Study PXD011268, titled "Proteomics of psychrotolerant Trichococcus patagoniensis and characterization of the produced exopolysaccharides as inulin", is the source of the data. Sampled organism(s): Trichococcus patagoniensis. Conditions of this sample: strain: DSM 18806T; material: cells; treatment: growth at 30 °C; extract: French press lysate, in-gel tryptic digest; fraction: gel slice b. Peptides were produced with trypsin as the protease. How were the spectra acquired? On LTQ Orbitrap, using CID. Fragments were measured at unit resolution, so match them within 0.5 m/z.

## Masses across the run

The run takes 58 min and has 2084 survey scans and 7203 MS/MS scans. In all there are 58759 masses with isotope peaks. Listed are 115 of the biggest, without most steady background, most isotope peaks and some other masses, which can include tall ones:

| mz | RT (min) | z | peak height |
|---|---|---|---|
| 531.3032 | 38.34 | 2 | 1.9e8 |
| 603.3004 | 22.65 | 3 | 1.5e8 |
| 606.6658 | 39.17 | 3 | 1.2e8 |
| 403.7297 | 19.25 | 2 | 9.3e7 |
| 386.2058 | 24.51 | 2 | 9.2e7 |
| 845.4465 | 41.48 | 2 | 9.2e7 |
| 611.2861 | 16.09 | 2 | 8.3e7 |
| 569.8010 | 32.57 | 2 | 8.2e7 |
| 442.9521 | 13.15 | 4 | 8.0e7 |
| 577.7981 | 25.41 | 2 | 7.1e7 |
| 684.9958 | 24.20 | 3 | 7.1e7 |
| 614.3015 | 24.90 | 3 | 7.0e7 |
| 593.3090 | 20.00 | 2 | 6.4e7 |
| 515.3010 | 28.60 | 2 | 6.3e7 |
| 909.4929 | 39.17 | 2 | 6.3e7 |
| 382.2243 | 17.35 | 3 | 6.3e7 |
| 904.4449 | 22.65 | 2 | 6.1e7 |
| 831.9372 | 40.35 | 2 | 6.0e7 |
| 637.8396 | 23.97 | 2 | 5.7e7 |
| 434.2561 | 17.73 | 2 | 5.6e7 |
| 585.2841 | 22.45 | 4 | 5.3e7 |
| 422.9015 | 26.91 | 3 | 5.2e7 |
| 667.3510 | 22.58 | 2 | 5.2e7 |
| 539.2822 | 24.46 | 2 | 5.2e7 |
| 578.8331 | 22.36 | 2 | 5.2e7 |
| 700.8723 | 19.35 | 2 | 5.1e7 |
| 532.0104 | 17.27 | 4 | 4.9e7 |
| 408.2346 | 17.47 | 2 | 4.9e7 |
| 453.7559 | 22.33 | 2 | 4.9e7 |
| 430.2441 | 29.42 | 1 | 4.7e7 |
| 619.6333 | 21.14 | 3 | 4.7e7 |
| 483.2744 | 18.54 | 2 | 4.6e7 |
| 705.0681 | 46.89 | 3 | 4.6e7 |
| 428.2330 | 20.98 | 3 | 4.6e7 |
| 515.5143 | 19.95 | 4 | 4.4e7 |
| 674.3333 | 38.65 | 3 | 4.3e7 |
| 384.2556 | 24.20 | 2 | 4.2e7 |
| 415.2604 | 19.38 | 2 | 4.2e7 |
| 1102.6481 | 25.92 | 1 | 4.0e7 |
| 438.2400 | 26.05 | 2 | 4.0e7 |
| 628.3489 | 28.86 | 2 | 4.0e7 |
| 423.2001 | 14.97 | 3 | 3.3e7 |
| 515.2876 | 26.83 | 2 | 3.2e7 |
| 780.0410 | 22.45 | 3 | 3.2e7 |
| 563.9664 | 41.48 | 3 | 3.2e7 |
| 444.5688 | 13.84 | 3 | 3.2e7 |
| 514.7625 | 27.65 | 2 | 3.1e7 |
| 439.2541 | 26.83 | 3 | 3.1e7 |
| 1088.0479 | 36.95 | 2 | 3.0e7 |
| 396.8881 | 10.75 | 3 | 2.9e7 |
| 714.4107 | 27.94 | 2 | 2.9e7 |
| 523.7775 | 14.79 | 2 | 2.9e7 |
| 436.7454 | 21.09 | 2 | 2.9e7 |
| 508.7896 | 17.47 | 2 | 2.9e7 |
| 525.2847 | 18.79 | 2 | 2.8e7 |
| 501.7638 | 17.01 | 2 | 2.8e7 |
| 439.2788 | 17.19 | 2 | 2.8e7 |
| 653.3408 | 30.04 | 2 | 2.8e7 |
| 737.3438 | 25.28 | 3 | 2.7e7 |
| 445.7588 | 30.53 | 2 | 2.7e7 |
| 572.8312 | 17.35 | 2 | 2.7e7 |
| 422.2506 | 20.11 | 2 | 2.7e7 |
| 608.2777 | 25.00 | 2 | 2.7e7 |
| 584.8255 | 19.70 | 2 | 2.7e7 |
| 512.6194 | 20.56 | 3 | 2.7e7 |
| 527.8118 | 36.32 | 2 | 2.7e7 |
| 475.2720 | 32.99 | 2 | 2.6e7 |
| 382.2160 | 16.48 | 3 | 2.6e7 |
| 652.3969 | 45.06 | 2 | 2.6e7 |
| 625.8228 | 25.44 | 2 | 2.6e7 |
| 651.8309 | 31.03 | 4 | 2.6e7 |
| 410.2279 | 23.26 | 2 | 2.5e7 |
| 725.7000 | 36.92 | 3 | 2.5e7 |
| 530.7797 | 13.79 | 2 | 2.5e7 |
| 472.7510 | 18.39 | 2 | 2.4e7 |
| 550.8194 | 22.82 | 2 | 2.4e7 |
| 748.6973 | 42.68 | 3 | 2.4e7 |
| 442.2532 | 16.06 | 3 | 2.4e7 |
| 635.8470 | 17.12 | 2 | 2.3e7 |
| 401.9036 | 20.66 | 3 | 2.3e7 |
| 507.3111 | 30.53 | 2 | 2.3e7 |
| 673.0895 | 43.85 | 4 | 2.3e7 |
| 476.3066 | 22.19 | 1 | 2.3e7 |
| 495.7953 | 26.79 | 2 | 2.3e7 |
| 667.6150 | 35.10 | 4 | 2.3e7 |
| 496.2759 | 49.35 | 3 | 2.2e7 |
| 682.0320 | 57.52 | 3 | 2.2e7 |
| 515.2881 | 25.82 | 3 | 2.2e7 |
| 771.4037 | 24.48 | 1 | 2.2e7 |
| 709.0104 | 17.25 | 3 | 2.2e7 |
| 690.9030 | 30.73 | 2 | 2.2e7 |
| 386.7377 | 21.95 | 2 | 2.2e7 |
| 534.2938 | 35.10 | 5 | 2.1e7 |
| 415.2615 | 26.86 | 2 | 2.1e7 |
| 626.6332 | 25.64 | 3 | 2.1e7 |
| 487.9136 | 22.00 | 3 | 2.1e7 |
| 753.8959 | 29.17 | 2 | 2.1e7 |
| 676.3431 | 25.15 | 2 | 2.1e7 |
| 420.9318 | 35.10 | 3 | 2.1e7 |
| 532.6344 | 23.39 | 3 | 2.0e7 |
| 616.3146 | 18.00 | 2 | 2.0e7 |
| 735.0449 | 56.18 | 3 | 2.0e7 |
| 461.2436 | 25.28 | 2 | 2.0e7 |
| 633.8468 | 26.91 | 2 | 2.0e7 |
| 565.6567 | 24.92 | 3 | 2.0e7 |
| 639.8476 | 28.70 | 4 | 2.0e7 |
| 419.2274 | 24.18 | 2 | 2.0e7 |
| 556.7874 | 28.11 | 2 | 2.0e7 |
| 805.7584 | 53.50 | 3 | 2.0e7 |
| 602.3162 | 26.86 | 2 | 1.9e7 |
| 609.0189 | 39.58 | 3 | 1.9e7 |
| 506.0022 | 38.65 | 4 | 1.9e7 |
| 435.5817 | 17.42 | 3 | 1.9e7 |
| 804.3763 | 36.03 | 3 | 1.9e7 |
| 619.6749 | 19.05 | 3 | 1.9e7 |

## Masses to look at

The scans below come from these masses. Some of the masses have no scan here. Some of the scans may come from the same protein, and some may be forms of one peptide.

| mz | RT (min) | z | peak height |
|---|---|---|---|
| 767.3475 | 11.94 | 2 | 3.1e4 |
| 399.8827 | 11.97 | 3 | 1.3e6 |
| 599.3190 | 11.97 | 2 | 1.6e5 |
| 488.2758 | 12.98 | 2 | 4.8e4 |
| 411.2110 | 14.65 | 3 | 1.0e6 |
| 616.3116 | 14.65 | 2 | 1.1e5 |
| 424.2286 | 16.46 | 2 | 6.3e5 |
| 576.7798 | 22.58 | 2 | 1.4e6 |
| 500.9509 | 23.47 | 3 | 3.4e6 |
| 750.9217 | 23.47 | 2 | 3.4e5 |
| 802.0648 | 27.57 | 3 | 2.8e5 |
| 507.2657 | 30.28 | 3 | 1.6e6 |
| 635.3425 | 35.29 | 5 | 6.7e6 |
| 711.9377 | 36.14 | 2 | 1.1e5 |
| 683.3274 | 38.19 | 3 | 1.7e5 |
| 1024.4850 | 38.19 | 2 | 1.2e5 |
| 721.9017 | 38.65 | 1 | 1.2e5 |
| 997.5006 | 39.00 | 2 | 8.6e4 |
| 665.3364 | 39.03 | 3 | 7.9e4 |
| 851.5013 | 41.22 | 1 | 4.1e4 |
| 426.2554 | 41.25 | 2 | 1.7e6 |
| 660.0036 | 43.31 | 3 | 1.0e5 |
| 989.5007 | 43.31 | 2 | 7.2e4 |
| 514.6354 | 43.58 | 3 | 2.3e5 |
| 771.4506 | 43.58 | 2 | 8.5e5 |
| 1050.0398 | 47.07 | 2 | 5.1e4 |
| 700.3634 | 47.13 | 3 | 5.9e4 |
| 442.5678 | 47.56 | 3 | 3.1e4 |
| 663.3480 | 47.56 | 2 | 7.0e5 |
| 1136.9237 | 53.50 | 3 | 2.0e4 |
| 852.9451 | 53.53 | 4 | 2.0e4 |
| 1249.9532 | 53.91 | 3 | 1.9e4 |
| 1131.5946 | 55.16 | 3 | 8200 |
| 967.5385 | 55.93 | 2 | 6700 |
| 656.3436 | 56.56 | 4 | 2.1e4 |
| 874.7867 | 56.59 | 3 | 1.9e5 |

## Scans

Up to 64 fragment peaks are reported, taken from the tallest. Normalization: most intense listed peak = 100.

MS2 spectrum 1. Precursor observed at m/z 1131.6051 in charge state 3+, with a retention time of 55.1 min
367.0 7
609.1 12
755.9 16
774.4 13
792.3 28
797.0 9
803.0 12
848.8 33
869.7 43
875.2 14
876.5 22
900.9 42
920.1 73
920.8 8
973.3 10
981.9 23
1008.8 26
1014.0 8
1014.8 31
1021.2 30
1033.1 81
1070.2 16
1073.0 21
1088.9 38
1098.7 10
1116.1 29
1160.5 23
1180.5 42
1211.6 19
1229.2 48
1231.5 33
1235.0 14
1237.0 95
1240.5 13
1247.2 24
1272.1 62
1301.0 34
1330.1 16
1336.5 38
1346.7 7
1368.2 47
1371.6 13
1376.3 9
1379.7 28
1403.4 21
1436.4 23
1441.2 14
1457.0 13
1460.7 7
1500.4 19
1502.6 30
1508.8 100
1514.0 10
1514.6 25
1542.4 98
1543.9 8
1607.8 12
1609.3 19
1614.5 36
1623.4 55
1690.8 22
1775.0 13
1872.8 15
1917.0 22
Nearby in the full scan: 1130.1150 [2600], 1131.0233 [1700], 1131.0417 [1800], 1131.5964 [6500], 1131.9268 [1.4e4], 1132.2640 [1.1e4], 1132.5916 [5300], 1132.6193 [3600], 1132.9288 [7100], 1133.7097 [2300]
Ranking:
  NLFLLTTKPVLYVANISEEDVIAGGDNEMVK	very likely
Assignments: {"y(7)": 792.3, "y(15)++": 797.0, "b(7)": 803.0, "b(16)++": 900.9, "y(9)": 920.1, "b(18)++": 1008.8, "y(10)": 1033.1, "b(21)++": 1180.5, "y(23)++": 1231.5, "b(22)++": 1237.0, "b(11)": 1240.5, "y(12)": 1247.2, "b(24)++": 1301.0, "b(25)++": 1330.1, "y(25)++": 1346.7, "y(13)": 1376.3, "b(12)": 1403.4, "b(13)": 1502.6, "b(28)++": 1508.8, "b(30)++": 1623.4}

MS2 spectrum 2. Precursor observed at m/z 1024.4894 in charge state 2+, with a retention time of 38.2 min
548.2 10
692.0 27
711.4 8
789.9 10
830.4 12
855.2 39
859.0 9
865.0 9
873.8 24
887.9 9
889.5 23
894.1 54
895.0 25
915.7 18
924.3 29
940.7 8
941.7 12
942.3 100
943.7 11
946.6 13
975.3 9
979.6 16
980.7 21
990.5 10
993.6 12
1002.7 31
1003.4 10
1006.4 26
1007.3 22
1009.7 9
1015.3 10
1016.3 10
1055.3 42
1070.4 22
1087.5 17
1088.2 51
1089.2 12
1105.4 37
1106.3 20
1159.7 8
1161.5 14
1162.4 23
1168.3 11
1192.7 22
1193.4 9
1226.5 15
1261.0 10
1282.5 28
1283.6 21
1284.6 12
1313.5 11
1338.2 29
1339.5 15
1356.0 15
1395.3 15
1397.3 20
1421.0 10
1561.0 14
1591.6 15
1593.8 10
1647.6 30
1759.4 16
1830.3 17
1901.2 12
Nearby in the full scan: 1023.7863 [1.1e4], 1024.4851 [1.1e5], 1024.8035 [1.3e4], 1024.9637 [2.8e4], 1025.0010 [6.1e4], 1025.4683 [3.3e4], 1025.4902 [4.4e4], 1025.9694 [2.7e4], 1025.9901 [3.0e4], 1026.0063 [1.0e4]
Ranking:
  AETVSYNDLLSYGSMQAAK	near certain
Assignments: {"y(5)": 548.2, "y(7)": 692.0, "y(8)": 855.2, "y(16)++": 873.8, "y(9)-H2O or y(17)++": 924.3, "y(9)": 942.3, "b(9)-H2O": 975.3, "precursor-H2O++": 1015.3, "y(10)": 1055.3, "y(11)": 1168.3, "b(11)": 1193.4, "y(13)": 1397.3, "y(15)": 1647.6, "b(16)": 1759.4}

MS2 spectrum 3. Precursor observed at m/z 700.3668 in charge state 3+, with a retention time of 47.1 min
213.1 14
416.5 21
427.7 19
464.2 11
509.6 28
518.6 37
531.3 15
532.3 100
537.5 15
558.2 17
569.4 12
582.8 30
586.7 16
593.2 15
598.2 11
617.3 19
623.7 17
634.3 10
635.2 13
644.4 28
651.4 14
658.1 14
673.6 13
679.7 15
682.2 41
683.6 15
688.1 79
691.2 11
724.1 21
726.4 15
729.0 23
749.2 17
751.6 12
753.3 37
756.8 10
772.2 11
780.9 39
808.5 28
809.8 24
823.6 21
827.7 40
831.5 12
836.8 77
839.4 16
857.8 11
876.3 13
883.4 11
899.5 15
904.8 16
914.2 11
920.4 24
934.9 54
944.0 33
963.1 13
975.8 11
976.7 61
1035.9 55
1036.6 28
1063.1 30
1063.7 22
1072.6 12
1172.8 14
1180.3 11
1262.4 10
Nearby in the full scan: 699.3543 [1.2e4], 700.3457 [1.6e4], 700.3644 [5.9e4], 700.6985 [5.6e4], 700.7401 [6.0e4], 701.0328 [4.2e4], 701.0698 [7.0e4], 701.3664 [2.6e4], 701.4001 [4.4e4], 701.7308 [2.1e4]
Ranking:
  IVTIGGGSSYTPELMEGFIK	near certain
Assignments: {"b(2)": 213.1, "y(4)": 464.2, "b(11)++": 518.6, "y(9)++": 532.3, "y(10)++": 582.8, "y(5)": 593.2, "b(7)": 598.2, "b(14)++": 688.1, "y(13)++": 751.6, "b(9)": 772.2, "y(15)++": 808.5, "y(16)++": 836.8, "b(18)++": 920.4, "y(18)++": 944.0, "b(19)++": 976.7, "b(11)": 1036.6, "b(13)": 1262.4}

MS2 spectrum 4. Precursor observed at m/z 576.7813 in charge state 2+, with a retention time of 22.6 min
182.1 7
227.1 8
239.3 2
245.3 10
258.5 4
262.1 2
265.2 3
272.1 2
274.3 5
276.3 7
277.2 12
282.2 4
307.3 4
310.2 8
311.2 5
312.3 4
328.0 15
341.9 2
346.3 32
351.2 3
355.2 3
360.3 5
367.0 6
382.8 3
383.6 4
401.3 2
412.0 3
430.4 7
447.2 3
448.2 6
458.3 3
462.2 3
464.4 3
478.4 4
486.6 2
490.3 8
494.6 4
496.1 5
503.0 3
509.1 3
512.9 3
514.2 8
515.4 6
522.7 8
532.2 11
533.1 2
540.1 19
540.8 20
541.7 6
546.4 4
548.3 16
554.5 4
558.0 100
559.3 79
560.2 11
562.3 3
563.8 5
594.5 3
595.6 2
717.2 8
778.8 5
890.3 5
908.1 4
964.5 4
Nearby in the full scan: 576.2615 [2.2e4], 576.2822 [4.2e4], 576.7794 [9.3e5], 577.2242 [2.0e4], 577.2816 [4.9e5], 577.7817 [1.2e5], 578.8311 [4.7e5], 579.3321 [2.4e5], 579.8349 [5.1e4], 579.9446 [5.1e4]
Ranking: none found

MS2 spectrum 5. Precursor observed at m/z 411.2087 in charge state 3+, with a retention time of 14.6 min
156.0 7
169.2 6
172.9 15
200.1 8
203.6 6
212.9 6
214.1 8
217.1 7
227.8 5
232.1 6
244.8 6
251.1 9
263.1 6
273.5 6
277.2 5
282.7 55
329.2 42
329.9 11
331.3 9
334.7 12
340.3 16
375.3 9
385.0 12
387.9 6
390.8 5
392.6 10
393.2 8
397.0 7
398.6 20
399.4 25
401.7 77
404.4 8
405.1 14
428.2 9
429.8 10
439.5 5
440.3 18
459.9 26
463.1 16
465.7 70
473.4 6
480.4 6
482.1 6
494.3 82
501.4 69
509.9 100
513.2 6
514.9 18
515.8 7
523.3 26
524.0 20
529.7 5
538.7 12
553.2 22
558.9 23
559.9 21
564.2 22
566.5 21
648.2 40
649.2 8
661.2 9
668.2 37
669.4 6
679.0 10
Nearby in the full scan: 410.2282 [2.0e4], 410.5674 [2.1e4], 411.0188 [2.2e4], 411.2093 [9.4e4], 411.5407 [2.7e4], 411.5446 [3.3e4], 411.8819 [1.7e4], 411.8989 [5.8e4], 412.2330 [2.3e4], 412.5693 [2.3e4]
Ranking:
  GRPELDTGHLH	very likely
Assignments: {"y(1)": 156.0, "b(2)": 214.1, "b(5)++": 277.2, "y(5)++": 282.7, "b(6)++": 334.7, "y(6)++ or y(9)+++": 340.3, "b(7)++": 385.0, "b(4)": 440.3, "y(4)": 463.1, "b(9)++": 482.1, "y(9)++": 509.9, "b(10)++": 538.7, "b(5)": 553.2, "y(5)": 564.2, "b(6)": 668.2, "b(6) 13C": 669.4}

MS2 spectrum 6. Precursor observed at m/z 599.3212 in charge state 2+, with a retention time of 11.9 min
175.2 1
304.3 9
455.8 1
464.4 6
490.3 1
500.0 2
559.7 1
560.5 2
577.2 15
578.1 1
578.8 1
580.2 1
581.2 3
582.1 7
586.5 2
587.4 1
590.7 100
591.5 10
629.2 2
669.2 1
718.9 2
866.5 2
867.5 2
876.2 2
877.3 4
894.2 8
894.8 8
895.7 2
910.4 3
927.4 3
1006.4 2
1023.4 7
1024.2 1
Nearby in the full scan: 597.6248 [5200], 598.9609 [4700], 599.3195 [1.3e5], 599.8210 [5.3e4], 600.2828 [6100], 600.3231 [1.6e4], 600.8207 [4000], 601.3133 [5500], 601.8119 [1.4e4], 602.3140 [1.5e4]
Ranking:
  QAAPALGREER	very likely
Assignments: {"y(2)": 304.3, "y(8)++": 464.4, "y(9)++": 500.0, "a(7)": 581.2, "precursor-H2O++": 590.7, "a(9)": 866.5, "b(9)-NH3": 877.3, "y(8)-NH3": 910.4, "y(8)": 927.4, "b(10)": 1023.4, "b(10) 13C": 1024.2}

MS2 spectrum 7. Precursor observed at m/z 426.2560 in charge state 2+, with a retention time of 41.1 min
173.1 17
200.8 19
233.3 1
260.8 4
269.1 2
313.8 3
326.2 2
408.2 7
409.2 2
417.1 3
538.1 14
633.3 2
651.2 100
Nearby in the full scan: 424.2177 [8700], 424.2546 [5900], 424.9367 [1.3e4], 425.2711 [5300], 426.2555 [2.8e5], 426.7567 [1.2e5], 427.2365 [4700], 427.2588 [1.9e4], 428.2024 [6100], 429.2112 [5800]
Ranking:
  TVLPFFK	very likely
Assignments: {"a(2)": 173.1, "b(2)": 200.8, "b(3)": 313.8, "y(5)++": 326.2, "precursor-H2O++": 417.1, "y(4)": 538.1, "y(5)-H2O": 633.3, "y(5)": 651.2}

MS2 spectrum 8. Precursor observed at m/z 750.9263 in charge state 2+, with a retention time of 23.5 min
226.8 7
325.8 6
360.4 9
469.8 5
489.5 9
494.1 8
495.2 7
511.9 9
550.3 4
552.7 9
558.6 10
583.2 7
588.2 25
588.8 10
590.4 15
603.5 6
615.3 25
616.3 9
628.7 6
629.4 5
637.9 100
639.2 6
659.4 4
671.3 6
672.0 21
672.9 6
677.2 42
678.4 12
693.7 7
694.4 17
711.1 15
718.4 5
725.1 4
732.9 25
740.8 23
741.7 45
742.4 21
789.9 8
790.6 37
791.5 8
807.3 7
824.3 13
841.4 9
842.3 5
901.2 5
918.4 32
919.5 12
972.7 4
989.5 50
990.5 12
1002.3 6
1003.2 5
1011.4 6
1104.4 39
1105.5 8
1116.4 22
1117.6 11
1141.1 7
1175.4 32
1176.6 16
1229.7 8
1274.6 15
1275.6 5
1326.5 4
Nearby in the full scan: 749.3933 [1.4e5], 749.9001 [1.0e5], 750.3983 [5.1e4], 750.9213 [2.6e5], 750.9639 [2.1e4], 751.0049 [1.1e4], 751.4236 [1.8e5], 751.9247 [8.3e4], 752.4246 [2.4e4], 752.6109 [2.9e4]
Ranking:
  LLVADAQLSTEGKR	near certain
Assignments: {"y(3)": 360.4, "b(5)-H2O": 494.1, "y(10)++": 552.7, "b(6)": 583.2, "y(11)++": 588.2, "y(5)": 590.4, "y(12)++": 637.9, "y(6)": 677.2, "y(13)++ or b(7)-NH3": 694.4, "b(7)": 711.1, "precursor-H2O++": 741.7, "y(7)": 790.6, "y(7) 13C": 791.5, "b(8)-NH3": 807.3, "b(8)": 824.3, "y(8)": 918.4, "y(8) 13C": 919.5, "y(9)": 989.5, "y(9) 13C": 990.5, "y(10)": 1104.4, "y(10) 13C": 1105.5, "y(11)": 1175.4, "y(11) 13C": 1176.6, "y(12)": 1274.6, "y(12) 13C": 1275.6, "b(13)": 1326.5}

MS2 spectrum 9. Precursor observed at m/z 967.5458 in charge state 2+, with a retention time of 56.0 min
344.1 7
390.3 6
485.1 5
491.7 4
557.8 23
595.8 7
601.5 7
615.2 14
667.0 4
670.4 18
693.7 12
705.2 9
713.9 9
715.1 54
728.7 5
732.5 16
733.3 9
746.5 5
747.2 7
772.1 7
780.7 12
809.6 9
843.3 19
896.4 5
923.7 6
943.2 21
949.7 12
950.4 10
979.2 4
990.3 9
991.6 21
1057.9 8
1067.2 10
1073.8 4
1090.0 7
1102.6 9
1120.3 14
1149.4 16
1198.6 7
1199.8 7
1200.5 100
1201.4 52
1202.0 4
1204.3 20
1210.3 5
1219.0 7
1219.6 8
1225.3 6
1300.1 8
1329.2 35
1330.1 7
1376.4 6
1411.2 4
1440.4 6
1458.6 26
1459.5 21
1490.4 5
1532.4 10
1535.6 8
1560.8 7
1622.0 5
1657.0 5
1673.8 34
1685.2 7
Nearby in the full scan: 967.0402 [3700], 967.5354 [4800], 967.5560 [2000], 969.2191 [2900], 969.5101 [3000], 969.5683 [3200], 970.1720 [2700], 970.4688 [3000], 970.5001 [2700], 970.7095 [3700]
Ranking:
  FTIIEEPIFEVGNAIIK as its M+1 isotope	near certain
Assignments: {"b(3)-H2O": 344.1, "y(6)": 615.2, "a(6)": 705.2, "b(6)-H2O": 715.1, "y(8)": 843.3, "b(8)": 943.2, "y(9)": 990.3, "y(11)": 1200.5, "y(11) 13C": 1201.4, "b(10)": 1219.6, "y(13)": 1458.6, "y(13) 13C": 1459.5, "b(14)": 1560.8, "b(15)": 1673.8}

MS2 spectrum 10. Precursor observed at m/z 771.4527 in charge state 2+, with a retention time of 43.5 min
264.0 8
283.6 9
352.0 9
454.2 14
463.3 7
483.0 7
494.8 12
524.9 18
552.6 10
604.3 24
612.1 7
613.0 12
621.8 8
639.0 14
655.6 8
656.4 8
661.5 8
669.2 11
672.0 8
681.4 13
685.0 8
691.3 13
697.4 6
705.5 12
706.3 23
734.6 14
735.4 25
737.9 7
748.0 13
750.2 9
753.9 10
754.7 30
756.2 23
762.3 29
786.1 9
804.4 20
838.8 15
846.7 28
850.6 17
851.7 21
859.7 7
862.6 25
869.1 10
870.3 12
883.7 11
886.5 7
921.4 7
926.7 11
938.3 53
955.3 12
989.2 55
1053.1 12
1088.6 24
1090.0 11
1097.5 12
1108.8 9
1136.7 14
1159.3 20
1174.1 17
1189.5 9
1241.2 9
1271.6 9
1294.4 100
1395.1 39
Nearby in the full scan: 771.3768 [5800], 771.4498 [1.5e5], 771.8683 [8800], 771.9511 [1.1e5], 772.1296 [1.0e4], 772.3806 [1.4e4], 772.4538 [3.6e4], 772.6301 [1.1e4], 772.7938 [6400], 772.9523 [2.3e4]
Ranking:
  GILVAVNAISDQITK	near certain
Assignments: {"b(5)": 454.2, "y(5)": 604.3, "y(6)": 691.3, "precursor-H2O++": 762.3, "y(7)": 804.4, "b(10)-NH3": 921.4, "b(10)": 938.3, "y(9)": 989.2, "y(10)": 1088.6, "y(11)": 1159.3, "b(13)": 1294.4}

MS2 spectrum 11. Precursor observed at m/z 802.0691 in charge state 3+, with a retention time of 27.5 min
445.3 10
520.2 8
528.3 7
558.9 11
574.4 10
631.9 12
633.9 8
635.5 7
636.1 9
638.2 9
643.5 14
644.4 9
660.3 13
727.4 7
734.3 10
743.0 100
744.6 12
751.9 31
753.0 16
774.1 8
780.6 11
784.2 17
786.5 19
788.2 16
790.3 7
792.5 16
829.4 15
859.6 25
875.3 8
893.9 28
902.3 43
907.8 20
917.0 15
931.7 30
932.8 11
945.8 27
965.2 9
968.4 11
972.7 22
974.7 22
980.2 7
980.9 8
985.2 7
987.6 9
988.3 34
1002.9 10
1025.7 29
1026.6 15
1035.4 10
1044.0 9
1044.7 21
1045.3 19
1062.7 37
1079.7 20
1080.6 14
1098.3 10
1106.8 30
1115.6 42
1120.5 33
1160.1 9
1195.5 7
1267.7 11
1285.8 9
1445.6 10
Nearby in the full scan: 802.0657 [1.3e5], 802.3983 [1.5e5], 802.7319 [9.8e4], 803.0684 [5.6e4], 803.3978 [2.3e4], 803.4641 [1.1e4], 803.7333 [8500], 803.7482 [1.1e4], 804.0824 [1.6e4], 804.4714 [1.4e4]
Ranking:
  DKESQTVNAM(ox)PATISELQQAAR	near certain
Assignments: {"y(4)": 445.3, "y(10)++": 558.9, "y(12)-H2O++": 633.9, "b(14)-H2O++ or y(14)-H2O++": 743.0, "y(14)++ or b(14)++": 751.9, "b(15)-H2O++": 786.5, "b(7)": 788.2, "y(8) or b(8)": 902.3, "y(18)++": 972.7, "b(18)++": 980.2, "b(19)-H2O++": 1035.4, "b(19)++": 1044.7, "b(21)-H2O++ or b(21)-NH3++": 1106.8, "b(21)++": 1115.6, "b(10)": 1120.5}

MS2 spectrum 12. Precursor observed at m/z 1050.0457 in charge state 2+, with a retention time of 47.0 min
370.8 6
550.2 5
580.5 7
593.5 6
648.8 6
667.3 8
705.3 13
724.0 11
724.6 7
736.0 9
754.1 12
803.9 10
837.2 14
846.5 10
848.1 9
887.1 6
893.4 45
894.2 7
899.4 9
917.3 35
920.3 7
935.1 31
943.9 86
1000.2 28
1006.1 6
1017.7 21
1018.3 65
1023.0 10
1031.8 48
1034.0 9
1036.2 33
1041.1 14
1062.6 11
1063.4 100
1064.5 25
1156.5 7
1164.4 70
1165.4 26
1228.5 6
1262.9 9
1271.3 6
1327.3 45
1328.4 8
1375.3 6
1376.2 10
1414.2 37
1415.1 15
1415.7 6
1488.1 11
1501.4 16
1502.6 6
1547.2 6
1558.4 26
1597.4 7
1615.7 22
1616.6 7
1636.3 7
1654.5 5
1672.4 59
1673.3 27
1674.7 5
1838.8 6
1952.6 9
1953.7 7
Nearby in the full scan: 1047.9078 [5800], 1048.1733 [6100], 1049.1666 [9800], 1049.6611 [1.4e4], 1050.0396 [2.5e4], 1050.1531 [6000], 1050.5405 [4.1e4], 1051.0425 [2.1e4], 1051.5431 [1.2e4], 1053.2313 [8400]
Ranking:
  IVTIGGGSSYTPELMEGFIK	near certain
Assignments: {"y(6)": 724.0, "b(9)-H2O": 754.1, "y(7)": 837.2, "y(17)++": 893.4, "b(10)-H2O": 917.3, "b(10)": 935.1, "y(18)++": 943.9, "b(11)-H2O": 1018.3, "b(11)": 1036.2, "precursor-H2O++": 1041.1, "y(9)": 1063.4, "y(9) 13C": 1064.5, "y(10)": 1164.4, "y(10) 13C": 1165.4, "y(11)": 1327.3, "y(11) 13C": 1328.4, "b(14)": 1375.3, "y(12)": 1414.2, "y(12) 13C": 1415.1, "y(13)": 1501.4, "y(14)": 1558.4, "y(15)-H2O": 1597.4, "y(15)": 1615.7, "y(15) 13C": 1616.6, "y(16)-H2O": 1654.5, "y(16)": 1672.4, "y(16) 13C": 1673.3, "b(17)-H2O": 1674.7, "b(19)": 1952.6, "b(19) 13C": 1953.7}

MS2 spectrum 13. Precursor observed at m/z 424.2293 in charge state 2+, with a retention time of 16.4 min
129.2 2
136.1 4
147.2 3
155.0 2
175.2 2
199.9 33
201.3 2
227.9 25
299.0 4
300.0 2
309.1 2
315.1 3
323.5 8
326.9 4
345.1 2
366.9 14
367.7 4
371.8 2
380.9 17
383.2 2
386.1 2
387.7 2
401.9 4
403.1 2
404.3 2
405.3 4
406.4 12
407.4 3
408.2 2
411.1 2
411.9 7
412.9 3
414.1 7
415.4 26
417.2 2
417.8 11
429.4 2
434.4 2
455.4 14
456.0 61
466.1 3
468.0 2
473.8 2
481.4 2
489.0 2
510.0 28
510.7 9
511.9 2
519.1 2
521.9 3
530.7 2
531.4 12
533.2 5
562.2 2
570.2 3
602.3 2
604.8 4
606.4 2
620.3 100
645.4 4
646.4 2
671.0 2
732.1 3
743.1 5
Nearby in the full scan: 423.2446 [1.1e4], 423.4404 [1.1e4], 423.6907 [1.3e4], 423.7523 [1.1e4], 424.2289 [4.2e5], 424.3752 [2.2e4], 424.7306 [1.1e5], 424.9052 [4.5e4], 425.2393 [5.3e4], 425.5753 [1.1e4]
Ranking:
  NISLSGEK	very likely
Assignments: {"y(1)": 147.2, "a(2)": 199.9, "b(2)": 227.9, "b(4)-NH3": 411.1, "precursor-H2O++": 415.4, "y(5)": 533.2, "y(6)-H2O": 602.3, "y(6)": 620.3}

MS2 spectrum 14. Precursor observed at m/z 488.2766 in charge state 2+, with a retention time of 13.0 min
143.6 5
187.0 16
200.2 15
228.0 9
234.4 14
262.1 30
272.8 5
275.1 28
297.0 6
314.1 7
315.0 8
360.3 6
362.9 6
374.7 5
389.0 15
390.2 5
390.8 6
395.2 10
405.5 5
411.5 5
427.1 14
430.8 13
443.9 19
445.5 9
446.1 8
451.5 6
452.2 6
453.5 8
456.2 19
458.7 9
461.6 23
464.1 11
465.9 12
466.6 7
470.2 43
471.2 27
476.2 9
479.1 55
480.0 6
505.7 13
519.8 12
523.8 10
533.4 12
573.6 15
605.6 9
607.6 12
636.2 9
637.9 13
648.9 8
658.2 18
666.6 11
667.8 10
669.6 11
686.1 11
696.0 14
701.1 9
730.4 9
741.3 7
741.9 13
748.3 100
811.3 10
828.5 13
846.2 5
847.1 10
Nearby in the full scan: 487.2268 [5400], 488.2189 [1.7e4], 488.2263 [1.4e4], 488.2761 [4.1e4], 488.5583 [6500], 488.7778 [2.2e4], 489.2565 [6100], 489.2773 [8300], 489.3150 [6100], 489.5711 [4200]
Ranking:
  NISLSGEKK	toss-up
Assignments: {"a(2)": 200.2, "b(2)": 228.0, "y(2)": 275.1, "b(3)-H2O": 297.0, "b(3)": 315.0, "y(7)++": 374.7, "precursor-H2O++": 479.1, "b(7)": 701.1, "y(7)": 748.3, "b(8)-H2O": 811.3}

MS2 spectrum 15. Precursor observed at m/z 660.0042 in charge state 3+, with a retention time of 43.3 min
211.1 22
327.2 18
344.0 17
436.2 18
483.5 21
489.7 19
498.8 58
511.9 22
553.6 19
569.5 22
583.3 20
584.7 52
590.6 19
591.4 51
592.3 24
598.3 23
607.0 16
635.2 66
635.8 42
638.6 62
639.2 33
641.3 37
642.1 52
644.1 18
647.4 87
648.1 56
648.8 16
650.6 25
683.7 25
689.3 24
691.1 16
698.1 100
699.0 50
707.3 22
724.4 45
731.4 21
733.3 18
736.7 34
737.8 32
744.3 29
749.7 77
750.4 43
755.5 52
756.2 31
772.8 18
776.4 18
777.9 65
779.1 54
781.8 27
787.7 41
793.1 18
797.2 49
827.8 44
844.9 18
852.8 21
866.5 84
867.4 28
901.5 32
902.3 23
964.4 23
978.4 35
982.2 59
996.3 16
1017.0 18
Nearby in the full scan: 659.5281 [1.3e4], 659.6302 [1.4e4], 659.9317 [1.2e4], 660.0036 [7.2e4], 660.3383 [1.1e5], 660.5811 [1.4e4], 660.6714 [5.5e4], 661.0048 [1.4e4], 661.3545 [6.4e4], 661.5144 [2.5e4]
Ranking:
  LGDLIATLGQPAETMEYR	very likely
Assignments: {"b(5)": 511.9, "y(10)++": 591.4, "y(4)": 598.3, "y(11)++": 647.4, "b(14)++": 691.1, "y(12)++": 698.1, "b(8)": 797.2, "b(17)++": 902.3, "b(10)": 982.2, "y(8)": 996.3}

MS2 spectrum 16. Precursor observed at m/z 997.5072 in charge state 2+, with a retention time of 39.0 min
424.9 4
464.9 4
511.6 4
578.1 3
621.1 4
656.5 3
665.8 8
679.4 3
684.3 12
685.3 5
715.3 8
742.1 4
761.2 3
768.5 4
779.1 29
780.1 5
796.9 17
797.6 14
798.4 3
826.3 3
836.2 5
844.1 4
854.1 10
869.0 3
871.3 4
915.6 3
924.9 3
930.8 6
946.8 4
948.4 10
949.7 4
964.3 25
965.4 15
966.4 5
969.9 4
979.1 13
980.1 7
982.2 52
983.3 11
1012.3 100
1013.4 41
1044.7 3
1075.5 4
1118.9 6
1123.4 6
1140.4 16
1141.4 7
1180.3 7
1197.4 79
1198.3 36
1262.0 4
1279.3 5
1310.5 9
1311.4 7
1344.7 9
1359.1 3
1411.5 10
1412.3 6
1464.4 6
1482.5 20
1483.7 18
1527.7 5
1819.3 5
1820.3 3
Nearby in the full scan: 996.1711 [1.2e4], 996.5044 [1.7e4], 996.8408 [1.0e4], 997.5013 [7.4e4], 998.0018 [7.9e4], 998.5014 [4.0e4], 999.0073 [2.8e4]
Against scan 15, the neutral mass is about 16.01 Da heavier. The peaks in common include scan 15's b(8) and b(10). Shifted by that mass: scan 15's y(8) to 1012.3.
Ranking:
  LGDLIATLGQPAETM(ox)EYR	near certain
Assignments: {"b(7)": 684.3, "b(7) 13C": 685.3, "y(5)": 715.3, "b(8)-H2O": 779.1, "b(8)-H2O 13C": 780.1, "b(8)": 797.6, "y(6)": 844.1, "b(10)-H2O": 964.3, "b(10)": 982.2, "b(10) 13C": 983.3, "y(8)": 1012.3, "y(8) 13C": 1013.4, "y(9)-NH3": 1123.4, "y(9)": 1140.4, "y(9) 13C": 1141.4, "y(10)-NH3": 1180.3, "y(10)": 1197.4, "y(10) 13C": 1198.3, "y(11)": 1310.5, "y(11) 13C": 1311.4, "y(12)": 1411.5, "y(12) 13C": 1412.3, "y(13)-H2O": 1464.4, "y(13)": 1482.5, "y(13) 13C": 1483.7, "b(15)": 1527.7}

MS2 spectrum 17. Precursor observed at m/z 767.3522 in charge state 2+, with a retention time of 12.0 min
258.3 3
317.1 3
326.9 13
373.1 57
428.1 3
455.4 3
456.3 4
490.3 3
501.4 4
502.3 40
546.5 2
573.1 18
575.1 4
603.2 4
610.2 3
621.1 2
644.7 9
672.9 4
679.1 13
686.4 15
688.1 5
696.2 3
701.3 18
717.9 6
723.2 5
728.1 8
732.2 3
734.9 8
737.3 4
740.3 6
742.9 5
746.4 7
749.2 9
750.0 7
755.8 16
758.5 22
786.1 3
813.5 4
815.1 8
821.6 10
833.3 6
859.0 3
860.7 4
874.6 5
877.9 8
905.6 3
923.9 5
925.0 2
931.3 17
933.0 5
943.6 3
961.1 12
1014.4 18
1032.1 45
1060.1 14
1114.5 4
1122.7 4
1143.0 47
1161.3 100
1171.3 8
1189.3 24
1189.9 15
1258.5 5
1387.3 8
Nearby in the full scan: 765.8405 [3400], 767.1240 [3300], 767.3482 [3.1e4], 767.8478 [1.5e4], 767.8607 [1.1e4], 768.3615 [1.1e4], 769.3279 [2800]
Ranking:
  SASVEETEQAEPEK	near certain
Assignments: {"a(4)": 317.1, "b(4)-H2O": 326.9, "y(3)": 373.1, "y(4)": 502.3, "y(5)": 573.1, "a(6)": 575.1, "b(6)": 603.2, "y(11)++": 644.7, "y(12)-H2O++": 679.1, "y(12)++": 688.1, "y(6)": 701.3, "precursor-H2O++": 758.5, "b(8)-H2O": 815.1, "b(8)": 833.3, "y(8)": 931.3, "b(9)": 961.1, "b(10)-H2O": 1014.4, "b(10)": 1032.1, "y(9)": 1060.1, "b(11)": 1161.3, "y(10)-H2O": 1171.3, "y(10)": 1189.3, "b(12)": 1258.5, "b(13)": 1387.3}

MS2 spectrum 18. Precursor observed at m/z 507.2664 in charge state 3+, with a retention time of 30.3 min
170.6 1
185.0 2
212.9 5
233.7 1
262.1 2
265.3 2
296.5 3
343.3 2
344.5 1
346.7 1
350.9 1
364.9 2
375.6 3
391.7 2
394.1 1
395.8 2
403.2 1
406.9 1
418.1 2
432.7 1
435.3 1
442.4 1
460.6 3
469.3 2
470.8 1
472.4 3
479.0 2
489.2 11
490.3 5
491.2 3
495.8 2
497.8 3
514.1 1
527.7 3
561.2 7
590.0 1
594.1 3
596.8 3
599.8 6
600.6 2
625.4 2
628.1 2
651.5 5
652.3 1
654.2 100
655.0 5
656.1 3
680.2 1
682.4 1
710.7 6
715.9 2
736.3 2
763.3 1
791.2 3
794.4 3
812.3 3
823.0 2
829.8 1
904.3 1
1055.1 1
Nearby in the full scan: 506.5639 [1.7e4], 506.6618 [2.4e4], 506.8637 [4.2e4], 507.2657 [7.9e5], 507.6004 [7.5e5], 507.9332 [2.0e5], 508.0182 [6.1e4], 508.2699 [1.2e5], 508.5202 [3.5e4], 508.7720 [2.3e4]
Ranking:
  VIDAMFDKDAGLPK	near certain
Assignments: {"b(8)++": 460.6, "y(10)++": 561.2, "y(11)++": 596.8, "y(12)++": 654.2}

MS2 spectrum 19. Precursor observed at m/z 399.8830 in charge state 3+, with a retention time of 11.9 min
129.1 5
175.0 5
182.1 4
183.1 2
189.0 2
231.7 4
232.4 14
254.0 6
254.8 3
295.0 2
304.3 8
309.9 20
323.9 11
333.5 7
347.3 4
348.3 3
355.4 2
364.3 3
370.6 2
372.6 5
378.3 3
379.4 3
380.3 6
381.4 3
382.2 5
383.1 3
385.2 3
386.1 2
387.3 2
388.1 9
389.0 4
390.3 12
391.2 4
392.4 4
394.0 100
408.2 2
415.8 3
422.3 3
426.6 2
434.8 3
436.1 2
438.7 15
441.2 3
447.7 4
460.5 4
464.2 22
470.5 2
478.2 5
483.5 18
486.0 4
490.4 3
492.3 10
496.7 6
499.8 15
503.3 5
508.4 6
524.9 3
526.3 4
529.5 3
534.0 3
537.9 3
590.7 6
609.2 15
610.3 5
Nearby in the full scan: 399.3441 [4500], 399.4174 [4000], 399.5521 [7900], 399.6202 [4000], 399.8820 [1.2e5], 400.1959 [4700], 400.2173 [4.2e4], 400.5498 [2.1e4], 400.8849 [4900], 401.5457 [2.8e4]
Ranking:
  QAAPALGREER	near certain
Assignments: {"y(8)+++": 309.9, "y(5)++": 323.9, "precursor-H2O+++": 394.0, "b(9)-H2O++": 438.7, "y(8)++": 464.2, "y(9)++": 499.8, "b(7)": 609.2, "b(7) 13C": 610.3}

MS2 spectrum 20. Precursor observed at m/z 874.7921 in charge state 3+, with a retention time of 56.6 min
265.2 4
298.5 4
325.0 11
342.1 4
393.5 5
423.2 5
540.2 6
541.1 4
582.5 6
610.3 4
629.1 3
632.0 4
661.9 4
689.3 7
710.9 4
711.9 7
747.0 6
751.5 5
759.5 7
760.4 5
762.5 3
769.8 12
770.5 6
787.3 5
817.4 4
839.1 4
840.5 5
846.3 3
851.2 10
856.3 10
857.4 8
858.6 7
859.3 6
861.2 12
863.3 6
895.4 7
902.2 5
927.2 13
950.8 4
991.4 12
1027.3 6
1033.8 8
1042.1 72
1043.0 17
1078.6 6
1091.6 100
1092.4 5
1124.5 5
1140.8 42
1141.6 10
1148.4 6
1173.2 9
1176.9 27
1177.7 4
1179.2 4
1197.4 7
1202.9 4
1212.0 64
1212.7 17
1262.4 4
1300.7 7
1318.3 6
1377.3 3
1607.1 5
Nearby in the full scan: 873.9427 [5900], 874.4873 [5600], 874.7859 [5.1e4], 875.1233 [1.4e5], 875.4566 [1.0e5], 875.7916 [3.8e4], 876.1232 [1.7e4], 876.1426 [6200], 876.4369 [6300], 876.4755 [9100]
Ranking:
  AQAAVVTEMDLLSTYAADLQDKIR	very likely
Assignments: {"b(4)-NH3": 325.0, "b(4)": 342.1, "b(5)-H2O": 423.2, "b(6)": 540.2, "b(8)": 770.5, "y(23)+++": 851.2, "y(15)++": 861.2, "y(16)++": 927.2, "y(17)++": 991.4, "y(18)-NH3++": 1033.8, "y(18)++": 1042.1, "y(19)++": 1091.6, "y(20)++": 1140.8, "y(21)++": 1176.9, "y(22)++": 1212.0, "y(14)": 1607.1}

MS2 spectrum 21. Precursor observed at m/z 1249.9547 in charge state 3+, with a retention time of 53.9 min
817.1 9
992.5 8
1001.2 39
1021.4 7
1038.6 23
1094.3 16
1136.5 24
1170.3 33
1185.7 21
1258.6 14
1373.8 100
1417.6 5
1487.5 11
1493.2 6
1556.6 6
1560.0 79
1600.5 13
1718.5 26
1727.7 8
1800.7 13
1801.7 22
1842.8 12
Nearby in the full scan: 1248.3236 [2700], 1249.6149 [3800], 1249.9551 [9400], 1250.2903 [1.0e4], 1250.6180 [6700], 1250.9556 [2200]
Ranking:
  IEEEVAELDDEEKAEFLSELGIEQSGLDQLIQK as its M+1 isotope	toss-up
Assignments: {"y(9)": 1001.2, "b(18)++": 1038.6, "b(19)-H2O++": 1094.3, "y(11)": 1258.6, "b(24)++": 1373.8, "b(27)-H2O++": 1493.2, "b(28)++": 1560.0, "b(14)": 1600.5, "b(31)-H2O++": 1727.7, "b(32)++": 1800.7}

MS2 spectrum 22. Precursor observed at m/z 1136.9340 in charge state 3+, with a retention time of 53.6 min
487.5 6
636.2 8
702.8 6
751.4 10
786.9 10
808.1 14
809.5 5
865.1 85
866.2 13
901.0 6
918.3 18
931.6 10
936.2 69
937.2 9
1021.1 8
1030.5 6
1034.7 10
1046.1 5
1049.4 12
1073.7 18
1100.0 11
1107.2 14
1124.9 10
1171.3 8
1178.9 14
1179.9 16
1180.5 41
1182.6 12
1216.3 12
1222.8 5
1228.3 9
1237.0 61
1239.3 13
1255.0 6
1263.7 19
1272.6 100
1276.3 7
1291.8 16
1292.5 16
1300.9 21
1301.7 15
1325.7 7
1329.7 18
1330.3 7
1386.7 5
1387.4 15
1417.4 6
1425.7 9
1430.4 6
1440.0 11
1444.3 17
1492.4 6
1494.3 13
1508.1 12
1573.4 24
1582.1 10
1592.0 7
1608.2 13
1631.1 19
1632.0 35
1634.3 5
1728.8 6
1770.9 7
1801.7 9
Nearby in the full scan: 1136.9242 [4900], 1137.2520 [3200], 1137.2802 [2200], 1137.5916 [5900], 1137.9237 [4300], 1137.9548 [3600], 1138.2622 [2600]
Against scan 1, the neutral mass is about 15.99 Da heavier. Recurring here: that scan's b(16)++, b(21)++, b(22)++, b(24)++ and b(25)++. Moved by the same mass, divided by the ion's charge: scan 1's y(7) to 808.1, y(9) to 936.2, y(10) to 1049.4, y(23)++ to 1239.3.
Ranking:
  NLFLLTTKPVLYVANISEEDVIAGGDNEM(ox)VK	very likely
Assignments: {"y(5)": 636.2, "y(6)": 751.4, "y(7)": 808.1, "y(8)": 865.1, "y(8) 13C": 866.2, "b(16)++": 901.0, "y(17)++": 918.3, "b(8)": 931.6, "y(9)": 936.2, "y(9) 13C": 937.2, "y(10)": 1049.4, "b(19)++": 1073.7, "b(21)++": 1180.5, "b(22)-H2O++": 1228.3, "b(22)++": 1237.0, "y(23)++": 1239.3, "b(23)-H2O++ or y(12)": 1263.7, "b(23)++": 1272.6, "b(24)-NH3++ or b(24)-H2O++": 1292.5, "b(24)++": 1300.9, "b(25)++": 1329.7, "b(12)-NH3": 1386.7, "b(26)++": 1387.4, "b(27)++": 1444.3, "b(29)++": 1582.1, "b(30)++": 1632.0}

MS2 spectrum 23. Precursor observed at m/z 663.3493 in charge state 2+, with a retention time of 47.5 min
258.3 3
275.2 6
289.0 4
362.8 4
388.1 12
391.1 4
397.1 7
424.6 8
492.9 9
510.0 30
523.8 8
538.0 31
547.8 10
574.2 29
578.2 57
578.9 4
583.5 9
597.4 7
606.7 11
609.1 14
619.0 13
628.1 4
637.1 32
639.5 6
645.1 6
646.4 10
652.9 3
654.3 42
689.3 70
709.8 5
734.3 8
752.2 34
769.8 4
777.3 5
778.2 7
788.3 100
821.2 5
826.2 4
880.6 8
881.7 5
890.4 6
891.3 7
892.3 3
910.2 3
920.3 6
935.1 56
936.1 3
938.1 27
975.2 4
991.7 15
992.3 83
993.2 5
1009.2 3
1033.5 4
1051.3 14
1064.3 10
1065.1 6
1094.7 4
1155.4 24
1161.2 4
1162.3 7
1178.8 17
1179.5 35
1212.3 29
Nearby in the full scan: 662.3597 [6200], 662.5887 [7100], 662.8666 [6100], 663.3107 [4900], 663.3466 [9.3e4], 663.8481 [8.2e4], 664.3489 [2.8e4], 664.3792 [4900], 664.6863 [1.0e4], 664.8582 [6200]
Ranking:
  IGYGFVDWLQK	near certain
Assignments: {"y(3)": 388.1, "b(4)": 391.1, "b(5)": 538.0, "y(4)": 574.2, "y(9)++": 578.2, "y(10)++": 606.7, "a(6)": 609.1, "b(6)": 637.1, "precursor-H2O++": 654.3, "y(5)": 689.3, "b(7)-H2O": 734.3, "b(7)": 752.2, "y(6)": 788.3, "b(8)-H2O": 920.3, "y(7)": 935.1, "y(7) 13C": 936.1, "y(8)-NH3": 975.2, "y(8)": 992.3, "y(8) 13C": 993.2, "b(9)": 1051.3, "y(9)": 1155.4, "b(10)": 1179.5, "y(10)": 1212.3}

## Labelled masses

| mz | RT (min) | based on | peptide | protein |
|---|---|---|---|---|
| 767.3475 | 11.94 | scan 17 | SASVEETEQAEPEK | Cell division protein ZapA (A0A2T5IKL0) |
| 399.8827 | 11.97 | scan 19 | QAAPALGREER | Cell division protein ZapA (A0A2T5IKL0) |
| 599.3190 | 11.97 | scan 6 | QAAPALGREER | Cell division protein ZapA (A0A2T5IKL0) |
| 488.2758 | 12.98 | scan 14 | NISLSGEKK (only a guess) | Phosphomannomutase (A0A2T5IQT0), if the peptide is right |
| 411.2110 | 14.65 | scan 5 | GRPELDTGHLH | Phosphomannomutase (A0A2T5IQT0) |
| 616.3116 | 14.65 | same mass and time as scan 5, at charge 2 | GRPELDTGHLH | Phosphomannomutase (A0A2T5IQT0) |
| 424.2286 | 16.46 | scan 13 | NISLSGEK | Phosphomannomutase (A0A2T5IQT0) |
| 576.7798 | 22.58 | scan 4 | unassigned | - |
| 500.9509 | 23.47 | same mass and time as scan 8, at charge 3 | LLVADAQLSTEGKR | Phosphomannomutase (A0A2T5IQT0) |
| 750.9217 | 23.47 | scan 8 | LLVADAQLSTEGKR | Phosphomannomutase (A0A2T5IQT0) |
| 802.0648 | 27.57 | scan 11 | DKESQTVNAM(ox)PATISELQQAAR | Cell division protein ZapA (A0A2T5IKL0) |
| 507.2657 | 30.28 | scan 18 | VIDAMFDKDAGLPK | 6-phospho-beta-glucosidase (A0A2T5IIZ9) |
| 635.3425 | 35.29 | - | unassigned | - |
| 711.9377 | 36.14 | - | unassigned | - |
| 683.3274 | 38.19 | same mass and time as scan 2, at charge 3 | AETVSYNDLLSYGSMQAAK | ychF |
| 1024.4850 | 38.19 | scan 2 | AETVSYNDLLSYGSMQAAK | ychF |
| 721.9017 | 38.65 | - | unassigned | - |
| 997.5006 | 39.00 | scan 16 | LGDLIATLGQPAETM(ox)EYR | Phosphomannomutase (A0A2T5IQT0) |
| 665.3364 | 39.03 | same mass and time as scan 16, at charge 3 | LGDLIATLGQPAETM(ox)EYR | Phosphomannomutase (A0A2T5IQT0) |
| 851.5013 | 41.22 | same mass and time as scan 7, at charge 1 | TVLPFFK | Phosphomannomutase (A0A2T5IQT0) |
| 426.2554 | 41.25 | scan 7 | TVLPFFK | Phosphomannomutase (A0A2T5IQT0) |
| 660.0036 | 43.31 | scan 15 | LGDLIATLGQPAETMEYR | Phosphomannomutase (A0A2T5IQT0) |
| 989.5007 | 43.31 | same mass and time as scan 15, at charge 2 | LGDLIATLGQPAETMEYR | Phosphomannomutase (A0A2T5IQT0) |
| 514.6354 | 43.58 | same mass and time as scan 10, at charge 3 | GILVAVNAISDQITK | Cell division protein ZapA (A0A2T5IKL0) |
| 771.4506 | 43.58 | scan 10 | GILVAVNAISDQITK | Cell division protein ZapA (A0A2T5IKL0) |
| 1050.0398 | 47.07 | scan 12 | IVTIGGGSSYTPELMEGFIK | 6-phospho-beta-glucosidase (A0A2T5IIZ9) |
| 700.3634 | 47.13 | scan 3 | IVTIGGGSSYTPELMEGFIK | 6-phospho-beta-glucosidase (A0A2T5IIZ9) |
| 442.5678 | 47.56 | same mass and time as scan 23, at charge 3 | IGYGFVDWLQK | Phosphomannomutase (A0A2T5IQT0) |
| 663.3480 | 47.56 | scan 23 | IGYGFVDWLQK | Phosphomannomutase (A0A2T5IQT0) |
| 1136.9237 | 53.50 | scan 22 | NLFLLTTKPVLYVANISEEDVIAGGDNEM(ox)VK | ychF |
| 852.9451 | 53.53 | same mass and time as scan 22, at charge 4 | NLFLLTTKPVLYVANISEEDVIAGGDNEM(ox)VK | ychF |
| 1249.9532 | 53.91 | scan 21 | IEEEVAELDDEEKAEFLSELGIEQSGLDQLIQK as its M+1 isotope (uncertain) | ychF, if the peptide is right |
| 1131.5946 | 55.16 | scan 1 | NLFLLTTKPVLYVANISEEDVIAGGDNEMVK | ychF |
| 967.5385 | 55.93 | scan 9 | FTIIEEPIFEVGNAIIK as its M+1 isotope | Phosphomannomutase (A0A2T5IQT0) |
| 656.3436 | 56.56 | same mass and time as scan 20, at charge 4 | AQAAVVTEMDLLSTYAADLQDKIR | Phosphomannomutase (A0A2T5IQT0) |
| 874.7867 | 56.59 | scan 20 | AQAAVVTEMDLLSTYAADLQDKIR | Phosphomannomutase (A0A2T5IQT0) |

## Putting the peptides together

- Scans 1, 2 and 22: 2 peptides of Ribosome-binding ATPase YchF (ychF, A0A2T5IIE0). These scans cover residues 193-223 and 322-340 of its 366 residues. Scan 21 may belong here too.
- Scans 3, 12 and 18: 2 peptides of 6-phospho-beta-glucosidase (C8U37_11279, A0A2T5IIZ9). These scans cover residues 7-26 and 220-233 of its 458 residues.
- Scans 5, 7, 8, 9, 13, 15, 16, 20 and 23: 8 peptides of Phosphomannomutase (C8U37_10129, A0A2T5IQT0). These scans cover residues 38-48, 51-58, 162-185, 382-430 and 494-511 of its 511 residues. Scan 14 may belong here too.
- Scans 6, 10, 11, 17 and 19: 4 peptides of Cell division protein ZapA (C8U37_109130, A0A2T5IKL0). These scans cover residues 44-69, 96-109 and 180-201 of its 262 residues.